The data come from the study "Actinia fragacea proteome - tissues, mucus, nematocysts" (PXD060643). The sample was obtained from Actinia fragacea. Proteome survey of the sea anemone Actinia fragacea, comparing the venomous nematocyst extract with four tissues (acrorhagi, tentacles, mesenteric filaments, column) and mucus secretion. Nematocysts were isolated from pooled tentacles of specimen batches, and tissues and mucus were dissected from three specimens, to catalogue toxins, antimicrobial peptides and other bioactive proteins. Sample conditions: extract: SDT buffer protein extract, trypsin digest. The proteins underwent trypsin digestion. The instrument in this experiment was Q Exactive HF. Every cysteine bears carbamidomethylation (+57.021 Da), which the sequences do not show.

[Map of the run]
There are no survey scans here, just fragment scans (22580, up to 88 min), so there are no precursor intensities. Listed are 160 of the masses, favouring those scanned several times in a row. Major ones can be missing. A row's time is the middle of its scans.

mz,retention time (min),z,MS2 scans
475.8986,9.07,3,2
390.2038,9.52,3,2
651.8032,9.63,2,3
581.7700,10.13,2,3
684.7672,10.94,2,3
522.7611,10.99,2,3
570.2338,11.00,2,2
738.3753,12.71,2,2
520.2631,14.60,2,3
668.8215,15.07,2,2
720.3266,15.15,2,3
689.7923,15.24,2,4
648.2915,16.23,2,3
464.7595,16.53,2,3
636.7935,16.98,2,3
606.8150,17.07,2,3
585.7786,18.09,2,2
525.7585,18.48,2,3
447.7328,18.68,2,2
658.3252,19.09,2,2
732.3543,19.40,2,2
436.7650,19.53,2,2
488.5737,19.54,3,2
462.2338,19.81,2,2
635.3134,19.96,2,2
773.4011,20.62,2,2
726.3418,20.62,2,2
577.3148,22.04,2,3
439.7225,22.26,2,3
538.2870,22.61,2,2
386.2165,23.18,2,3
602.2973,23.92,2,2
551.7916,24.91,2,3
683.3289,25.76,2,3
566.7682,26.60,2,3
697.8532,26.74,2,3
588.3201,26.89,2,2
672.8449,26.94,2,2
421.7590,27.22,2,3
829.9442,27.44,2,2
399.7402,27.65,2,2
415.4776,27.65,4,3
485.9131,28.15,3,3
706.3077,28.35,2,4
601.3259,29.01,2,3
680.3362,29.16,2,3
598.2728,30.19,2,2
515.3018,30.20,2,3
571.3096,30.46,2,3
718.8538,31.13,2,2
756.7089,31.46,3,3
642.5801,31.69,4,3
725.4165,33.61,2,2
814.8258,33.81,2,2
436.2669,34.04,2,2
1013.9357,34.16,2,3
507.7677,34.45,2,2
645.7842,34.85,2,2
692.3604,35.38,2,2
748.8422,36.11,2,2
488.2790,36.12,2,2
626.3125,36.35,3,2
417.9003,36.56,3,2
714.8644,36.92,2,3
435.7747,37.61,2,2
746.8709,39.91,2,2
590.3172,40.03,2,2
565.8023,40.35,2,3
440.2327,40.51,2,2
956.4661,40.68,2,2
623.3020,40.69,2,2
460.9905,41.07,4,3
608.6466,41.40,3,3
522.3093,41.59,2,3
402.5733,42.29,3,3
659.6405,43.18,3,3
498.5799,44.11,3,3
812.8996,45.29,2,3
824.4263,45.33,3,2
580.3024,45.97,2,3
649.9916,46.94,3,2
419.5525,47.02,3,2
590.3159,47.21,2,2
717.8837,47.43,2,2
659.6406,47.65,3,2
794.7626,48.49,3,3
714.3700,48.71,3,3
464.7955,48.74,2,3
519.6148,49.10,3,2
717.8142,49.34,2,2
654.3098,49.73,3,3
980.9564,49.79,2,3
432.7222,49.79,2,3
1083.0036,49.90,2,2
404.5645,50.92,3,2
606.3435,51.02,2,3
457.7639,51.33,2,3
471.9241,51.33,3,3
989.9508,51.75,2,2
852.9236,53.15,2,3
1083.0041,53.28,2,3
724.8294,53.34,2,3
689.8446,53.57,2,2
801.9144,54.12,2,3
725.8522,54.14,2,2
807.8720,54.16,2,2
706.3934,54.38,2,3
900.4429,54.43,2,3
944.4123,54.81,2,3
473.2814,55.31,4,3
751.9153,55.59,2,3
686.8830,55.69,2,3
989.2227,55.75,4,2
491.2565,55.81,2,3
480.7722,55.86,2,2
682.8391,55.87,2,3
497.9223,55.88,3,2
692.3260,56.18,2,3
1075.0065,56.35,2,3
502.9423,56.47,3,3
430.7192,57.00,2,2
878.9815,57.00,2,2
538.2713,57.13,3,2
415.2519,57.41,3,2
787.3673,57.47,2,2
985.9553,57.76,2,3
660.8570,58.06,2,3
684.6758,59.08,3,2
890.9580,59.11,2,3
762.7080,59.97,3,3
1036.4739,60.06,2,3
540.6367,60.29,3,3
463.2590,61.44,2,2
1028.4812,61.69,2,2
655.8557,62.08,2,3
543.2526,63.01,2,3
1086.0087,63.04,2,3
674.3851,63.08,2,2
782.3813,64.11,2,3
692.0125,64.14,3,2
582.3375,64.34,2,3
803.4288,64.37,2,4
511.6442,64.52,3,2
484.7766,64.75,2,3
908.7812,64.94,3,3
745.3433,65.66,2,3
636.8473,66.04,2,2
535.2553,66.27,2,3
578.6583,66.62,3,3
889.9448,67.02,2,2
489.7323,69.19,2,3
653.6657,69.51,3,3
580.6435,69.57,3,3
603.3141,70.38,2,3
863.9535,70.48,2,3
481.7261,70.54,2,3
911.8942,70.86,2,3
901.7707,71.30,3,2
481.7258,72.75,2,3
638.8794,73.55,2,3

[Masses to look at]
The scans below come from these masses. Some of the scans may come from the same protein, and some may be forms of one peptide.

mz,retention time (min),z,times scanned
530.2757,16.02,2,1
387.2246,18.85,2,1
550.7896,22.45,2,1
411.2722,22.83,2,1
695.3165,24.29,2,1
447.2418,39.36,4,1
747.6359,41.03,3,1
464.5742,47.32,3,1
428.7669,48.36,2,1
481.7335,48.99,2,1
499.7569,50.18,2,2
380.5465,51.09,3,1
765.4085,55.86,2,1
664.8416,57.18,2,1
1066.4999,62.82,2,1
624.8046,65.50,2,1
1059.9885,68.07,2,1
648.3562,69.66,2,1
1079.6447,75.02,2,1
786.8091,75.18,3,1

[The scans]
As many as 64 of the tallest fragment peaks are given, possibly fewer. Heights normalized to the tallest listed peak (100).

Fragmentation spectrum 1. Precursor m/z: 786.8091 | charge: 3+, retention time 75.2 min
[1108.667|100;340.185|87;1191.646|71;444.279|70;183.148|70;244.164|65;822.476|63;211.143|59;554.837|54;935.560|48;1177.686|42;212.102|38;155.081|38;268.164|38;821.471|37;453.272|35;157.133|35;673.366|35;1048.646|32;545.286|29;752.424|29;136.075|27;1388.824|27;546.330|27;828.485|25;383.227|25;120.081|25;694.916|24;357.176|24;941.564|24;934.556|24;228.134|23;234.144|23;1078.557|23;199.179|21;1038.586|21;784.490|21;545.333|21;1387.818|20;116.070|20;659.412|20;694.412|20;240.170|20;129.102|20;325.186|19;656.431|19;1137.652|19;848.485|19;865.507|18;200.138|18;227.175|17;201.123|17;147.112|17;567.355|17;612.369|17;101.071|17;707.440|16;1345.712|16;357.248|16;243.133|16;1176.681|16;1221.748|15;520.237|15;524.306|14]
Fragment annotation: 147.112 is y1, 244.164 is y2, 357.248 is y3, 656.431 is y6, 784.490 is y7, 1108.667 is y10, 554.837 is y10(2+), 1221.748 is y11, 227.175 is b2, 612.369 is b6, 1038.586 is b11, 1137.652 is b12, 129.102 is y1-18, 865.507 is y17-17(2+), 707.440 is b7-18, 199.179 is a2, 325.186 is internal LPN, 101.071 is imm(Q)
Call: LLQGVTIAQGGVLPNIQSVLLPK (confidence 0.90)
From: a variant or close relative of Histone H2A (LOC116292558, A0A6P8HLE3, Actinia tenebrosa)

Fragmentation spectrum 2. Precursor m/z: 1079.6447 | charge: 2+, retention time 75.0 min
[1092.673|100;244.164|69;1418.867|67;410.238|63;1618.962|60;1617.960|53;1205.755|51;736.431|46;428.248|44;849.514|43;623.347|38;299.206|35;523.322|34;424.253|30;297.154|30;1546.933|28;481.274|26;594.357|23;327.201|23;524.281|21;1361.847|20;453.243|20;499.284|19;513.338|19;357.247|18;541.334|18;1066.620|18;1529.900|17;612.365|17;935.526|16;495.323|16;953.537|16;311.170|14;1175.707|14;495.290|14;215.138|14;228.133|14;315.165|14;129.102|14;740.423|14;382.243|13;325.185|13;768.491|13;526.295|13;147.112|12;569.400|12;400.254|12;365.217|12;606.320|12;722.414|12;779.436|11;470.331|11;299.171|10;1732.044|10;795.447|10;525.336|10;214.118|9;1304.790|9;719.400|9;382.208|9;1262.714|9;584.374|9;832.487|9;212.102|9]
Fragment annotation: 147.112 is y1, 244.164 is y2, 357.247 is y3, 470.331 is y4, 569.400 is y5, 768.491 is y7, 1092.673 is y10, 1205.755 is y11, 1361.847 is y13, 1418.867 is y14, 1546.933 is y15, 1617.960 is y16, 228.133 is b3, 327.201 is b4, 428.248 is b5, 541.334 is b6, 612.365 is b7, 740.423 is b8, 953.537 is b11, 1066.620 is b12, 129.102 is y1-18, 1529.900 is y15-17, 410.238 is b5-18, 523.322 is b6-18, 594.357 is b7-18, 722.414 is b8-18, 779.436 is b9-18, 935.526 is b11-18, 299.206 is a4, 400.254 is a5, 513.338 is a6, 584.374 is a7, 212.102 is internal PN, 214.118 is internal GGV, 215.138 is internal TI, 299.171 is internal QAV, 315.165 is internal GGVT, 325.185 is internal LPN, 424.253 is internal VLPN, 453.243 is internal PNIQ, 524.281 is internal PNIQA, 623.347 is internal PNIQAV, 1618.962 is y16+i
Call: LGGVTIAQGGVLPNIQAVLLPK (confidence 0.90)
From: Histone H2A (LOC116292558, A0A6P8HLE3, Actinia tenebrosa)

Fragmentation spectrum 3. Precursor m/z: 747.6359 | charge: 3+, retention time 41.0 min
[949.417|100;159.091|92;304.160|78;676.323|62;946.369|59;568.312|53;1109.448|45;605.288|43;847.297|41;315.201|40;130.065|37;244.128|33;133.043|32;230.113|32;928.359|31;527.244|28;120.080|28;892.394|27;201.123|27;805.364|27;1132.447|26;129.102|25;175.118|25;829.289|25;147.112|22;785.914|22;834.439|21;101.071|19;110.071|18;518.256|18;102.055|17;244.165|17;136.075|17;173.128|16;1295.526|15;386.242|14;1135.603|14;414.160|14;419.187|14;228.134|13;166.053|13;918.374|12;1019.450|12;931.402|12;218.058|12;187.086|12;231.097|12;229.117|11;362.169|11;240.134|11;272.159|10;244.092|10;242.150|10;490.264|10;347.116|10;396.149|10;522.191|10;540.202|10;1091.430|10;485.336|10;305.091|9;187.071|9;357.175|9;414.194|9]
Fragment annotation: 175.118 is y1, 304.160 is y2, 419.187 is y3, 518.256 is y4, 605.288 is y5, 676.323 is y6, 805.364 is y7, 892.394 is y8, 949.417 is y9, 1109.448 is y10, 1295.526 is y11, 231.097 is b2, 540.202 is b5, 847.297 is b7, 946.369 is b8, 1132.447 is b9, 931.402 is y9-18, 1091.430 is y10-18, 522.191 is b5-18, 829.289 is b7-18, 928.359 is b8-18, 102.055 is a1, 918.374 is a8, 218.058 is internal CG, 305.091 is internal CGS, 347.116 is internal WC, 110.071 is imm(H), 120.080 is imm(F), 133.043 is imm(C(cam)), 159.091 is imm(W)
Call: ETDGHCFVWCGSEASVDER (confidence 0.99)
From: Gelsolin-like protein 1 isoform X1 (LOC116300252, A0A6P8IE70, Actinia tenebrosa)

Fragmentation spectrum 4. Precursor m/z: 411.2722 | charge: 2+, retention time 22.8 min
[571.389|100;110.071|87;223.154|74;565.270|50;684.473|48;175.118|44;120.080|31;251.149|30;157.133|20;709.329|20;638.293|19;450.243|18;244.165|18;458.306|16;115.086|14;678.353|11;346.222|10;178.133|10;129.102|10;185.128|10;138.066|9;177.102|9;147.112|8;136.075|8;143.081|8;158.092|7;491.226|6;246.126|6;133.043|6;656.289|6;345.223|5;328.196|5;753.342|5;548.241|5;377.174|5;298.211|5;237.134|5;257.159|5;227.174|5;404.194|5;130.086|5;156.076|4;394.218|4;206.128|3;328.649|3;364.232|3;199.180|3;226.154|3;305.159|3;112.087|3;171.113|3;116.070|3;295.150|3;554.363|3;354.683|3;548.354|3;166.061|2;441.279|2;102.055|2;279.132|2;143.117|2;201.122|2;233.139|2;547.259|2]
Fragment annotation: 175.118 is y1, 345.223 is y3, 458.306 is y4, 571.389 is y5, 684.473 is y6, 251.149 is b2, 364.232 is b3, 548.354 is b5, 158.092 is y1-17, 257.159 is y2-17, 328.196 is y3-17, 441.279 is y4-17, 554.363 is y5-17, 233.139 is b2-18, 346.222 is b3-18, 223.154 is a2, 143.117 is internal AV-28, 157.133 is internal LA-28, 171.113 is internal AV, 185.128 is internal LA, 199.180 is internal IL-28, 227.174 is internal IL, 298.211 is internal LLA, 110.071 is imm(H), 112.087 is imm(R-17)
Call: HILLAVR (confidence 0.99)
From: a variant or close relative of Histone H2A (LOC116292558, A0A6P8HLE3, Actinia tenebrosa)

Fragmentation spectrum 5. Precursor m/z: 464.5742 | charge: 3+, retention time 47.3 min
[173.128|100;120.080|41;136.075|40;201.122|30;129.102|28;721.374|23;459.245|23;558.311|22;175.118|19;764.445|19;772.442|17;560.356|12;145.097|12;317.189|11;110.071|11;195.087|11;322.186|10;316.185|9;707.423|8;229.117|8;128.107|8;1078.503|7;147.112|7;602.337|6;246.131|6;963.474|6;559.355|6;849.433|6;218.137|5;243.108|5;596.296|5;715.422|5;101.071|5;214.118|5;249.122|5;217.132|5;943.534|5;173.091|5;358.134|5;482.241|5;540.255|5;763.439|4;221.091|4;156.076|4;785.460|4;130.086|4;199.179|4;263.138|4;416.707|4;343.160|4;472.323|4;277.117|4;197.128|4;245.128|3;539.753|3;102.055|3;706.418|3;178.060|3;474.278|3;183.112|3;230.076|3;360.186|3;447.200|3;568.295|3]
Fragment annotation: 175.118 is y1, 322.186 is y2, 459.245 is y3, 558.311 is y4, 721.374 is y5, 849.433 is y6, 963.474 is y7, 482.241 is y7(2+), 1078.503 is y8, 539.753 is y8(2+), 596.296 is y9(2+), 201.122 is b2, 416.707 is y6-17(2+), 183.112 is b2-18, 173.128 is a2, 229.117 is internal LD, 230.076 is internal DN, 243.108 is internal NQ, 263.138 is internal YV, 343.160 is internal LDN, 358.134 is internal DNQ, 101.071 is imm(Q), 110.071 is imm(H), 120.080 is imm(F), 136.075 is imm(Y), 540.255 is y8(2+)+i
Call: SILDNQYVHFR (confidence 0.99)
From: Probable acyl-CoA dehydrogenase 6 (LOC116301830, A0A6P8IJ55, Actinia tenebrosa)

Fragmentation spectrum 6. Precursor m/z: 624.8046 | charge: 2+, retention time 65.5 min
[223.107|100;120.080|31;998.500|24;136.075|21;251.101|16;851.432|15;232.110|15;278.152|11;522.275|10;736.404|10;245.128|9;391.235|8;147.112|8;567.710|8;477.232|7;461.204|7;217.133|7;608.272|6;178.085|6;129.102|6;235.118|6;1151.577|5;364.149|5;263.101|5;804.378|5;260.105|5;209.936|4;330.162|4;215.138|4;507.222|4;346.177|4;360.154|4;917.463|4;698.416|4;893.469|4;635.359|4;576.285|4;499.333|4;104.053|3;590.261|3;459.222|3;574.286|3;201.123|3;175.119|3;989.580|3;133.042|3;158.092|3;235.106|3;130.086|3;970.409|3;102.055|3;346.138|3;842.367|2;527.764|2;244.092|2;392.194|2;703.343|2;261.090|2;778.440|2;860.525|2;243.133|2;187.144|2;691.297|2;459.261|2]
Fragment annotation: 147.112 is y1, 278.152 is y2, 391.235 is y3, 522.275 is y4, 635.359 is y5, 736.404 is y6, 851.432 is y7, 998.500 is y8, 251.101 is b2, 129.102 is y1-18, 130.086 is y1-17, 223.107 is a2, 187.144 is internal TI-28, 215.138 is internal TI, 235.106 is internal FD-28, 263.101 is internal FD, 330.162 is internal DTI, 346.138 is internal FDT-18, 346.177 is internal TIM, 364.149 is internal FDT, 459.261 is internal TIMI, 461.204 is internal DTIM, 477.232 is internal FDTI, 104.053 is imm(M), 120.080 is imm(F), 136.075 is imm(Y)
Call: SYFDTIMIMK (confidence 0.99)
From: Gelsolin-like protein 1 isoform X1 (LOC116300252, A0A6P8IE70, Actinia tenebrosa)

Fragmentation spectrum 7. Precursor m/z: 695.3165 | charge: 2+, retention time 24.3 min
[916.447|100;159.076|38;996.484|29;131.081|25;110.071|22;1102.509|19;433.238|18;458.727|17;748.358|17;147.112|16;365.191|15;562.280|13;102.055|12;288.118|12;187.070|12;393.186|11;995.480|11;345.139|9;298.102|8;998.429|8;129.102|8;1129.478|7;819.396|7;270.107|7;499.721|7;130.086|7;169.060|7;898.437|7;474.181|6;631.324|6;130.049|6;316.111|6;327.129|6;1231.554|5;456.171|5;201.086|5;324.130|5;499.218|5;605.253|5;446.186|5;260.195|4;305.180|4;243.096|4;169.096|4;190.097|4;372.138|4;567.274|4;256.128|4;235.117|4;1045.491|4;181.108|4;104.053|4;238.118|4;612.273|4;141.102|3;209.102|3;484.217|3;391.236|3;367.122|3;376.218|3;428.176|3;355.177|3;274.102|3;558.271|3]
Fragment annotation: 147.112 is y1, 305.180 is y3, 376.218 is y4, 433.238 is y5, 562.280 is y6, 748.358 is y7, 819.396 is y8, 916.447 is y9, 458.727 is y9(2+), 1045.491 is y10, 1102.509 is y11, 1231.554 is y12, 159.076 is b2, 288.118 is b3, 345.139 is b4, 474.181 is b5, 129.102 is y1-18, 130.086 is y1-17, 898.437 is y9-18, 270.107 is b3-18, 327.129 is b4-18, 456.171 is b5-18, 131.081 is a2, 446.186 is a5, 141.102 is internal PA-28, 169.060 is internal EG-18, 169.096 is internal PA, 187.070 is internal EG, 201.086 is internal AE, 298.102 is internal EGE-18, 316.111 is internal EGE, 355.177 is internal PAW, 484.217 is internal EPAW, 612.273 is internal PAWEGA, 102.055 is imm(E)
Call: SAEGEPAWEGAGTK (confidence 0.99)
From: Gelsolin-like protein 1 isoform X1 (LOC116300252, A0A6P8IE70, Actinia tenebrosa)

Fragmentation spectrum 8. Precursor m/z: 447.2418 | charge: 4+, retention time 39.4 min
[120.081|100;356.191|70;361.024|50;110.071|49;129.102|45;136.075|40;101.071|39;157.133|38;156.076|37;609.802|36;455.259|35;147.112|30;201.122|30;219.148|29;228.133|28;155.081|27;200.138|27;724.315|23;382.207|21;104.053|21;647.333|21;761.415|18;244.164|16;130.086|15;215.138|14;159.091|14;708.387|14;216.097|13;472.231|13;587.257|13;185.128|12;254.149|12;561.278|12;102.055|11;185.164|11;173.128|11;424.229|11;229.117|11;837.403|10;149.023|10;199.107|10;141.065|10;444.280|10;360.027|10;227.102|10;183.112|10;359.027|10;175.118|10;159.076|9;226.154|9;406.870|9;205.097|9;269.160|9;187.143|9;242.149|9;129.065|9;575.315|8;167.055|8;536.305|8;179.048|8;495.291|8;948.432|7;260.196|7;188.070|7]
Fragment annotation: 147.112 is y1, 472.231 is y4, 587.257 is y5, 724.315 is y6, 837.403 is y7, 561.278 is y10(2+), 609.802 is y11(2+), 406.870 is y11(3+), 228.133 is b2, 356.191 is b3, 455.259 is b4, 129.102 is y1-18, 130.086 is y1-17, 948.432 is y8-17, 200.138 is a2, 254.149 is internal PGV, 382.207 is internal PGVQ, 495.291 is internal PGVQI, 101.071 is imm(Q), 104.053 is imm(M), 110.071 is imm(H)
Call: NLQVIPGVQIHDMGHK (confidence 0.99)
From: Acyl-coenzyme A oxidase (LOC116288718, A0A6P8HFP9, Actinia tenebrosa)

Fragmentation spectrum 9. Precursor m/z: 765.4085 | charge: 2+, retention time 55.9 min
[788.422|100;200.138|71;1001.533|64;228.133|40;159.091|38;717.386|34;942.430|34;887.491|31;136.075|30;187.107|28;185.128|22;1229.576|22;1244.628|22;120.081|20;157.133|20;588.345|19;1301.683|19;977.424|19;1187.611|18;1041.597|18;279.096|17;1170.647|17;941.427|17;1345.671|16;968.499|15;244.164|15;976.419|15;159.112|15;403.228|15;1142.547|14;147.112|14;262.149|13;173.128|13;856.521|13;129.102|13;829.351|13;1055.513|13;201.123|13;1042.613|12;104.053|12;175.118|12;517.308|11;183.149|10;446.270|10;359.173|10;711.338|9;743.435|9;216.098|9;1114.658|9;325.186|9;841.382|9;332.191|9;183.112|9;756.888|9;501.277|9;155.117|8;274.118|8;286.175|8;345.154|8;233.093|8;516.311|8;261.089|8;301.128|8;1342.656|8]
Fragment annotation: 175.118 is y1, 262.149 is y2, 446.270 is y4, 517.308 is y5, 588.345 is y6, 717.386 is y7, 788.422 is y8, 887.491 is y9, 1001.533 is y10, 1187.611 is y11, 1244.628 is y12, 1345.671 is y13, 185.128 is b2, 286.175 is b3, 325.186 is b4-18, 157.133 is a2, 756.888 is prec-17(2+), 345.154 is internal TGW, 159.091 is imm(W)
Call: ALTGWNVAEAAAISR (confidence 0.99)
From: Acyl-coenzyme A oxidase (LOC116288718, A0A6P8HFP9, Actinia tenebrosa)

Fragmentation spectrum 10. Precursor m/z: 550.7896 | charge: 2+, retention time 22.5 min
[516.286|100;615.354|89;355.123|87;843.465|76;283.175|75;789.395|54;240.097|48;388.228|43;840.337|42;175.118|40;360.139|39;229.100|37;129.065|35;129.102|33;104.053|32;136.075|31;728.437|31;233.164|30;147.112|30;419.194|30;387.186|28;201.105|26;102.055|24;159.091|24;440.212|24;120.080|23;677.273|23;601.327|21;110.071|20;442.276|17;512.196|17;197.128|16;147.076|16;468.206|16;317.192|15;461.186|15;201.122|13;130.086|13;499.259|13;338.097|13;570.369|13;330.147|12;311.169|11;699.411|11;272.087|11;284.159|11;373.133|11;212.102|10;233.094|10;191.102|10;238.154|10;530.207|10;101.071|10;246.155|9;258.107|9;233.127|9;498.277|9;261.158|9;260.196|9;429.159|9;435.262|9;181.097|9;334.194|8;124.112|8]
Fragment annotation: 175.118 is y1, 246.155 is y2, 317.192 is y3, 388.228 is y4, 516.286 is y5, 615.354 is y6, 728.437 is y7, 843.465 is y8, 258.107 is b2, 373.133 is b3, 499.259 is y5-17, 240.097 is b2-18, 355.123 is b3-18, 468.206 is b4-18, 102.055 is a1, 101.071 is imm(Q)
Call: EQDLVQAAAR (confidence 0.99)
From: Acyl-coenzyme A oxidase (LOC116288718, A0A6P8HFP9, Actinia tenebrosa)

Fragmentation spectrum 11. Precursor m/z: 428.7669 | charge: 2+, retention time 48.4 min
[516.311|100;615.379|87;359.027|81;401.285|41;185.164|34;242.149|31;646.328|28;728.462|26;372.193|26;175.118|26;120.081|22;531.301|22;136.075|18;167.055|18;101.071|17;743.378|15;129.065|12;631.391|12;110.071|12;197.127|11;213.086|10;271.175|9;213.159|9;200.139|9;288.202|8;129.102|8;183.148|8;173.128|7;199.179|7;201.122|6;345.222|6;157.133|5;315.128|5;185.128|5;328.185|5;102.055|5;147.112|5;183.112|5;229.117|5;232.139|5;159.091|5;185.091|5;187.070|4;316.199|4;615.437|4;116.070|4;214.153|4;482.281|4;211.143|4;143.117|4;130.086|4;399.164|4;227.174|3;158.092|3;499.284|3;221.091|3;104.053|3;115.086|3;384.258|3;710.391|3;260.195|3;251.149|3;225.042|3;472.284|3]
Fragment annotation: 175.118 is y1, 288.202 is y2, 401.285 is y3, 516.311 is y4, 615.379 is y5, 728.462 is y6, 129.065 is b2, 242.149 is b3, 158.092 is y1-17, 271.175 is y2-17, 384.258 is y3-17, 499.284 is y4-17, 101.071 is a2, 214.153 is a3, 157.133 is internal AL-28, 185.128 is internal AL, 185.164 is internal LV-28, 199.179 is internal IL-28, 201.122 is internal DI-28, 213.159 is internal LV, 227.174 is internal IL, 229.117 is internal DI, 328.185 is internal LVD
Call: GALVDILR (confidence 0.98)
From: CLIP-associating protein 1-like isoform X1 (LOC116301810, A0A6P8IK23, Actinia tenebrosa)

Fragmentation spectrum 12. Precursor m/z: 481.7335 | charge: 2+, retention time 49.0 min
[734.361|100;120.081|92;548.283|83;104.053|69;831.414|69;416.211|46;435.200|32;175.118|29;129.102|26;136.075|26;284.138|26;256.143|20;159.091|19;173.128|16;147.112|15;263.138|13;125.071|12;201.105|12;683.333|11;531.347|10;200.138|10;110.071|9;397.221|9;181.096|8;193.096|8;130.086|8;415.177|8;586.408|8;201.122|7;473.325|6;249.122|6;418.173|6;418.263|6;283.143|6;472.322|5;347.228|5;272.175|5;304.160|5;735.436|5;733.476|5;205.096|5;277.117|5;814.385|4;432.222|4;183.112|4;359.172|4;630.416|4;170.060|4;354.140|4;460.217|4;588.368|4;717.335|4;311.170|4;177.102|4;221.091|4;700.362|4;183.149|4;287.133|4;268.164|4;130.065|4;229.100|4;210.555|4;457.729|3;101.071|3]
Fragment annotation: 175.118 is y1, 304.160 is y2, 435.200 is y3, 548.283 is y4, 734.361 is y5, 831.414 is y6, 416.211 is y6(2+), 229.100 is b2, 415.177 is b3, 287.133 is y2-17, 418.173 is y3-17, 717.335 is y5-17, 359.172 is y5-17(2+), 814.385 is y6-17, 201.105 is a2, 256.143 is internal PW-28, 284.138 is internal PW, 397.221 is internal PWL, 104.053 is imm(M), 159.091 is imm(W)
Call: MPWLMER (confidence 0.99)
From: Radial spoke head protein 3 homolog (LOC116304404, A0A6P8ISN2, Actinia tenebrosa)

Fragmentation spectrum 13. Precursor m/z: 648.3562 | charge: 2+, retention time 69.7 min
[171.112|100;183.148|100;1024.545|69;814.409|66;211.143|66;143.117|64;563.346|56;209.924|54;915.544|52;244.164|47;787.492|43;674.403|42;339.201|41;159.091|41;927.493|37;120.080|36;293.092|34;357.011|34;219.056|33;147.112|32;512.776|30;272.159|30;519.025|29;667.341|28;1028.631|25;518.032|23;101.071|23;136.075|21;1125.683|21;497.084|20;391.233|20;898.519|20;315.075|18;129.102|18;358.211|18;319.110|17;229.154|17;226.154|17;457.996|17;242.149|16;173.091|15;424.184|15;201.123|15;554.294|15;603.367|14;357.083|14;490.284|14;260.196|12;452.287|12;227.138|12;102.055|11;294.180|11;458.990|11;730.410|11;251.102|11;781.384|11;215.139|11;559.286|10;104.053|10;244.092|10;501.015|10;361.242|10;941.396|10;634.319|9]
Fragment annotation: none made
Call: none found
Seems to contain ions of: GIPLQIALETLK (2+, m/z 648.40): 147.112 is y1, 171.112 is b2, 260.196 is y2, 361.242 is y3, 490.284 is y4, 674.403 is y6, 787.492 is y7, 915.544 is y8, 1028.631 is y9, 1125.683 is y10

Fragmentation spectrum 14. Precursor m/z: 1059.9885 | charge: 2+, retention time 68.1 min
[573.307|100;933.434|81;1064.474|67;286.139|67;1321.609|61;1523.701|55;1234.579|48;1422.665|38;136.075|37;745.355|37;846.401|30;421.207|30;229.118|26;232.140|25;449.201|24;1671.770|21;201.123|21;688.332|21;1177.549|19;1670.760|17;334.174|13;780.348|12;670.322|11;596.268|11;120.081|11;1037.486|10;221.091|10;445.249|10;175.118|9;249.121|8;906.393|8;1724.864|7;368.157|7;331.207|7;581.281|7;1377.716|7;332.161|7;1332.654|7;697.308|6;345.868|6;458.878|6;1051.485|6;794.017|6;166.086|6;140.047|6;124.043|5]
Fragment annotation: 175.118 is y1, 232.140 is y2, 331.207 is y3, 445.249 is y4, 573.307 is y6, 688.332 is y7, 745.355 is y8, 846.401 is y9, 933.434 is y10, 1064.474 is y11, 1177.549 is y12, 1234.579 is y13, 1321.609 is y14, 1422.665 is y15, 1523.701 is y16, 1670.760 is y17, 229.118 is b2, 286.139 is b3, 449.201 is b4, 596.268 is b5, 780.348 is b7-18, 1037.486 is b10-18, 201.123 is a2, 421.207 is a4, 221.091 is internal GY, 249.121 is internal FT, 332.161 is internal LMS, 334.174 is internal LGY, 368.157 is internal GYF, 120.081 is imm(F), 136.075 is imm(Y), 1671.770 is y17+i
Call: DLGYFTTSGLMSTGN(deam)GANVGR (confidence 0.99)
From: Acyl-coenzyme A oxidase (LOC116288718, A0A6P8HFP9, Actinia tenebrosa)

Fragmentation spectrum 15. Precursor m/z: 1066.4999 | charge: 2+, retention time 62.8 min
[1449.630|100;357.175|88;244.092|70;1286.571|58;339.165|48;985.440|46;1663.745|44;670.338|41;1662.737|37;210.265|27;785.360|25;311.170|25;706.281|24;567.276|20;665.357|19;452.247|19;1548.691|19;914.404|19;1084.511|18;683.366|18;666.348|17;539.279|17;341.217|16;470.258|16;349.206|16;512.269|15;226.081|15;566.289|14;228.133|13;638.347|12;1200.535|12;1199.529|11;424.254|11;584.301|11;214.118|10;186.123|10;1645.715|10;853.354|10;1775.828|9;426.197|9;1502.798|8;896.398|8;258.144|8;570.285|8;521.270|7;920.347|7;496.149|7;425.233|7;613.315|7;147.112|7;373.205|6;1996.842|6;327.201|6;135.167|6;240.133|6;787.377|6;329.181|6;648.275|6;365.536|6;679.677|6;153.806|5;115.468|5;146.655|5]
Fragment annotation: 147.112 is y1, 349.206 is y3, 512.269 is y4, 613.315 is y5, 670.338 is y6, 785.360 is y7, 914.404 is y8, 985.440 is y9, 1084.511 is y10, 1199.529 is y11, 1286.571 is y12, 1449.630 is y13, 1548.691 is y14, 1662.737 is y15, 1775.828 is y16, 244.092 is b2, 357.175 is b3, 470.258 is b4, 584.301 is b5, 683.366 is b6, 896.398 is y8-18, 1645.715 is y15-17, 226.081 is b2-18, 339.165 is b3-18, 452.247 is b4-18, 566.289 is b5-18, 567.276 is b5-17, 665.357 is b6-18, 666.348 is b6-17, 329.181 is a3, 186.123 is internal NV-28, 214.118 is internal NV, 228.133 is internal NL, 327.201 is internal LNV, 341.217 is internal NLL, 1200.535 is y11+i, 1663.745 is y15+i
Call: ENLLNVYSDVAEDGTYTTK (confidence 0.99)
From: Acyl-coenzyme A oxidase (LOC116288718, A0A6P8HFP9, Actinia tenebrosa)

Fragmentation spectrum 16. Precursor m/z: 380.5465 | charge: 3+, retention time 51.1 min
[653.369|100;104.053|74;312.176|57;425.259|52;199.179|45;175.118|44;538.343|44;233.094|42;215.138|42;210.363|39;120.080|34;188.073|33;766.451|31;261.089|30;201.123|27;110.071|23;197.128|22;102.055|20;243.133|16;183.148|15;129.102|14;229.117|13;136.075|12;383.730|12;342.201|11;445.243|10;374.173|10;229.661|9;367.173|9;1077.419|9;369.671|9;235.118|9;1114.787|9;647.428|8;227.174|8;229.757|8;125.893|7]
Fragment annotation: 175.118 is y1, 312.176 is y2, 425.259 is y3, 538.343 is y4, 653.369 is y5, 766.451 is y6, 383.730 is y6(2+), 261.089 is b2, 374.173 is b3, 233.094 is a2, 199.179 is internal LI-28, 201.123 is internal ID-28, 215.138 is internal EL-28, 227.174 is internal LI, 229.117 is internal ID, 243.133 is internal EL, 342.201 is internal LID, 102.055 is imm(E), 104.053 is imm(M), 110.071 is imm(H)
Call: MELIDIIHR (confidence 0.99)
From: Arachidonate 5-lipoxygenase-like (LOC116296880, A0A6P8I827, Actinia tenebrosa)

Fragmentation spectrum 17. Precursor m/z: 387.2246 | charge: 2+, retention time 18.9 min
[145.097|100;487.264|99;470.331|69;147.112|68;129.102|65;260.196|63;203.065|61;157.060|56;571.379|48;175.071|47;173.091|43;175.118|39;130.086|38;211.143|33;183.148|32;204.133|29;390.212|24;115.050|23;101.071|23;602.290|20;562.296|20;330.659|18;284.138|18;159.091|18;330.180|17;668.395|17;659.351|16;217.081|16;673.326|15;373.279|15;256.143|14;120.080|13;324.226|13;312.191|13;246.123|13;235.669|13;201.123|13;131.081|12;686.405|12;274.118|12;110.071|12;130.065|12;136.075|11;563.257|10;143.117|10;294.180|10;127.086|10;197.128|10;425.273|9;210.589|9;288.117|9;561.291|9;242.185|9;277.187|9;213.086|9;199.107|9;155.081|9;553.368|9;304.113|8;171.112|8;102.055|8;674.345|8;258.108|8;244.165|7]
Fragment annotation: 147.112 is y1, 260.196 is y2, 373.279 is y3, 470.331 is y4, 235.669 is y4(2+), 571.379 is y5, 686.405 is y6, 203.065 is b2, 304.113 is b3, 129.102 is y1-18, 130.086 is y1-17, 242.185 is y2-18, 553.368 is y5-18, 277.187 is y5-18(2+), 668.395 is y6-18, 175.071 is a2, 294.180 is internal TPI-18, 312.191 is internal TPI, 324.226 is internal PIL, 425.273 is internal TPIL
Call: SDTPILK (confidence 0.95)
From: Acyl-coenzyme A oxidase (LOC116288718, A0A6P8HFP9, Actinia tenebrosa)

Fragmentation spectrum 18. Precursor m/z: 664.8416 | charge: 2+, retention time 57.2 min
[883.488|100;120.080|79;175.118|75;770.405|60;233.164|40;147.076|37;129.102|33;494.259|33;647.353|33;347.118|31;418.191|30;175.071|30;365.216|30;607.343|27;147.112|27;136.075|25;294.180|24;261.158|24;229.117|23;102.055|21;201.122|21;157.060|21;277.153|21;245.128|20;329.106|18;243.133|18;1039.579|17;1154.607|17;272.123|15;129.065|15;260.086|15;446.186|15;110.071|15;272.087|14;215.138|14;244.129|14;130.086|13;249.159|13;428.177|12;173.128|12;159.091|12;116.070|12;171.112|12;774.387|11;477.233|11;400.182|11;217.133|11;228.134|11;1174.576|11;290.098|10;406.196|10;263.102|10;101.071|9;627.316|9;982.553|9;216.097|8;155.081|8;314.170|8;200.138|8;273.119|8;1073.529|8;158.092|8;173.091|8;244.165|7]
Fragment annotation: 147.112 is y1, 294.180 is y2, 365.216 is y3, 494.259 is y4, 607.343 is y5, 770.405 is y6, 883.488 is y7, 982.553 is y8, 1039.579 is y9, 1154.607 is y10, 175.071 is b2, 290.098 is b3, 347.118 is b4, 446.186 is b5, 129.102 is y1-18, 130.086 is y1-17, 277.153 is y2-17, 477.233 is y4-17, 157.060 is b2-18, 272.087 is b3-18, 329.106 is b4-18, 428.177 is b5-18, 147.076 is a2, 418.191 is a5, 215.138 is internal IE-28, 243.133 is internal IE, 260.086 is internal SDG, 272.123 is internal DGV, 314.170 is internal IEA, 406.196 is internal YIE, 102.055 is imm(E), 120.080 is imm(F), 136.075 is imm(Y)
Call: SSDGVLYIEAFK (confidence 0.99)
From: Heat shock protein beta-6-like (LOC116303826, A0A6P8IQR8, Actinia tenebrosa)

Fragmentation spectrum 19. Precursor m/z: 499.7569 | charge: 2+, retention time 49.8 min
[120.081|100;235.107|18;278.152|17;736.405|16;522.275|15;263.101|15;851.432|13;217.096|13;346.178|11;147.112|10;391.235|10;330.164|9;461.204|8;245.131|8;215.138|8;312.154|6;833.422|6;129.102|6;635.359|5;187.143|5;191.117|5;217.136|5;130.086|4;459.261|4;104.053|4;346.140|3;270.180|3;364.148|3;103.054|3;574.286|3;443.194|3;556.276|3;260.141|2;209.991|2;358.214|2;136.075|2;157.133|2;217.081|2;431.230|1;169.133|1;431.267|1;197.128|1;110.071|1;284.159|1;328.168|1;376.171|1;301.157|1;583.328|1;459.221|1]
Compared with scan 6, this peptide measures about 250.10 Da lighter. Recurring here: that scan's y1, y2, y3, y4, y5, y6 and y7.
Fragment annotation: 147.112 is y1, 278.152 is y2, 391.235 is y3, 522.275 is y4, 635.359 is y5, 736.405 is y6, 851.432 is y7, 263.101 is b2, 364.148 is b3, 129.102 is y1-18, 130.086 is y1-17, 260.141 is y2-18, 833.422 is y7-18, 346.140 is b3-18, 459.221 is b4-18, 235.107 is a2, 187.143 is internal TI-28, 197.128 is internal TI-18, 215.138 is internal TI, 217.081 is internal DT, 217.136 is internal IM-28, 245.131 is internal IM, 312.154 is internal DTI-18, 328.168 is internal TIM-18, 330.164 is internal DTI, 346.178 is internal TIM, 358.214 is internal IMI, 376.171 is internal MIM, 459.261 is internal TIMI, 461.204 is internal DTIM, 104.053 is imm(M), 120.081 is imm(F)
Call: FDTIMIMK (confidence 0.99)
From: Gelsolin-like protein 1 isoform X1 (LOC116300252, A0A6P8IE70, Actinia tenebrosa)

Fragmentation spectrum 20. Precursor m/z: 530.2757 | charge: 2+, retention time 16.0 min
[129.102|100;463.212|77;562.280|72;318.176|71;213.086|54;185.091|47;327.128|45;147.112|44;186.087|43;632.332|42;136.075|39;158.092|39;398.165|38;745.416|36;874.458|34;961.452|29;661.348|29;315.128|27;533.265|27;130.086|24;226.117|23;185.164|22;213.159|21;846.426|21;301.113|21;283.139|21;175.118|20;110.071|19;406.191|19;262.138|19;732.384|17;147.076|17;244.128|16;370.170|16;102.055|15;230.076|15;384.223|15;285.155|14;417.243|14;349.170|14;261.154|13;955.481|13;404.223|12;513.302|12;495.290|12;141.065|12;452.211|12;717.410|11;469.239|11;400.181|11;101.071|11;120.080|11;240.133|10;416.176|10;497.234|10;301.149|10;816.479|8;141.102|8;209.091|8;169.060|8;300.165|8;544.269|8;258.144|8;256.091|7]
Fragment annotation: 175.118 is y1, 404.223 is y3, 533.265 is y4, 632.332 is y5, 745.416 is y6, 874.458 is y7, 186.087 is b2, 315.128 is b3, 169.060 is b2-17, 158.092 is a2, 101.071 is imm(Q), 102.055 is imm(E)
Call: NAELVETQR (confidence 0.99)
From: Radial spoke head protein 3 homolog (LOC116304404, A0A6P8ISN2, Actinia tenebrosa)

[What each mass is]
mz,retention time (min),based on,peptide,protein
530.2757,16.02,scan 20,NAELVETQR,Radial spoke head protein 3 homolog (A0A6P8ISN2)
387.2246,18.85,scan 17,SDTPILK,Acyl-coenzyme A oxidase (A0A6P8HFP9)
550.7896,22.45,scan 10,EQDLVQAAAR,Acyl-coenzyme A oxidase (A0A6P8HFP9)
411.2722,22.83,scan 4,HILLAVR,a variant or close relative of Histone H2A (A0A6P8HLE3)
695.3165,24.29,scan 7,SAEGEPAWEGAGTK,Gelsolin-like protein 1 isoform X1 (A0A6P8IE70)
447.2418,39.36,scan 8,NLQVIPGVQIHDMGHK,Acyl-coenzyme A oxidase (A0A6P8HFP9)
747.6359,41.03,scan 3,ETDGHCFVWCGSEASVDER,Gelsolin-like protein 1 isoform X1 (A0A6P8IE70)
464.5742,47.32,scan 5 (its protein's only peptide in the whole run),SILDNQYVHFR,Probable acyl-CoA dehydrogenase 6 (A0A6P8IJ55) (rests on one peptide)
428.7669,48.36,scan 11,GALVDILR,CLIP-associating protein 1-like isoform X1 (A0A6P8IK23)
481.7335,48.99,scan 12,MPWLMER,Radial spoke head protein 3 homolog (A0A6P8ISN2)
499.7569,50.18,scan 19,FDTIMIMK,Gelsolin-like protein 1 isoform X1 (A0A6P8IE70)
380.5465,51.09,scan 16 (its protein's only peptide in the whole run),MELIDIIHR,Arachidonate 5-lipoxygenase-like (A0A6P8I827) (rests on one peptide)
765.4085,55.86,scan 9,ALTGWNVAEAAAISR,Acyl-coenzyme A oxidase (A0A6P8HFP9)
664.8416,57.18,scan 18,SSDGVLYIEAFK,Heat shock protein beta-6-like (A0A6P8IQR8)
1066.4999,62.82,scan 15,ENLLNVYSDVAEDGTYTTK,Acyl-coenzyme A oxidase (A0A6P8HFP9)
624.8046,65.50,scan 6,SYFDTIMIMK,Gelsolin-like protein 1 isoform X1 (A0A6P8IE70)
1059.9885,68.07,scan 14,DLGYFTTSGLMSTGN(deam)GANVGR,Acyl-coenzyme A oxidase (A0A6P8HFP9)
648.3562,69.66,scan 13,unlabelled,-
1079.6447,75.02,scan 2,LGGVTIAQGGVLPNIQAVLLPK,Histone H2A (A0A6P8HLE3)
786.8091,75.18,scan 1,LLQGVTIAQGGVLPNIQSVLLPK,a variant or close relative of Histone H2A (A0A6P8HLE3)

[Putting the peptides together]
- Scans 1, 2 and 4: 3 peptides of Histone H2A (LOC116292558, A0A6P8HLE3, Actinia tenebrosa) or of its close relatives.
- Scans 3, 6, 7 and 19: 4 peptides of Gelsolin-like protein 1 isoform X1 (LOC116300252, A0A6P8IE70, Actinia tenebrosa). These scans cover residues 32-45, 141-150 and 314-332 of its 369 residues.
- Scans 8, 9, 10, 14, 15 and 17: 6 peptides of Acyl-coenzyme A oxidase (LOC116288718, A0A6P8HFP9, Actinia tenebrosa). These scans cover residues 275-290, 311-329, 383-389, 440-454, 566-575 and 616-636 of its 688 residues.
- Scans 12 and 20: 2 peptides of Radial spoke head protein 3 homolog (LOC116304404, A0A6P8ISN2, Actinia tenebrosa). These scans cover residues 210-218 and 291-297 of its 395 residues.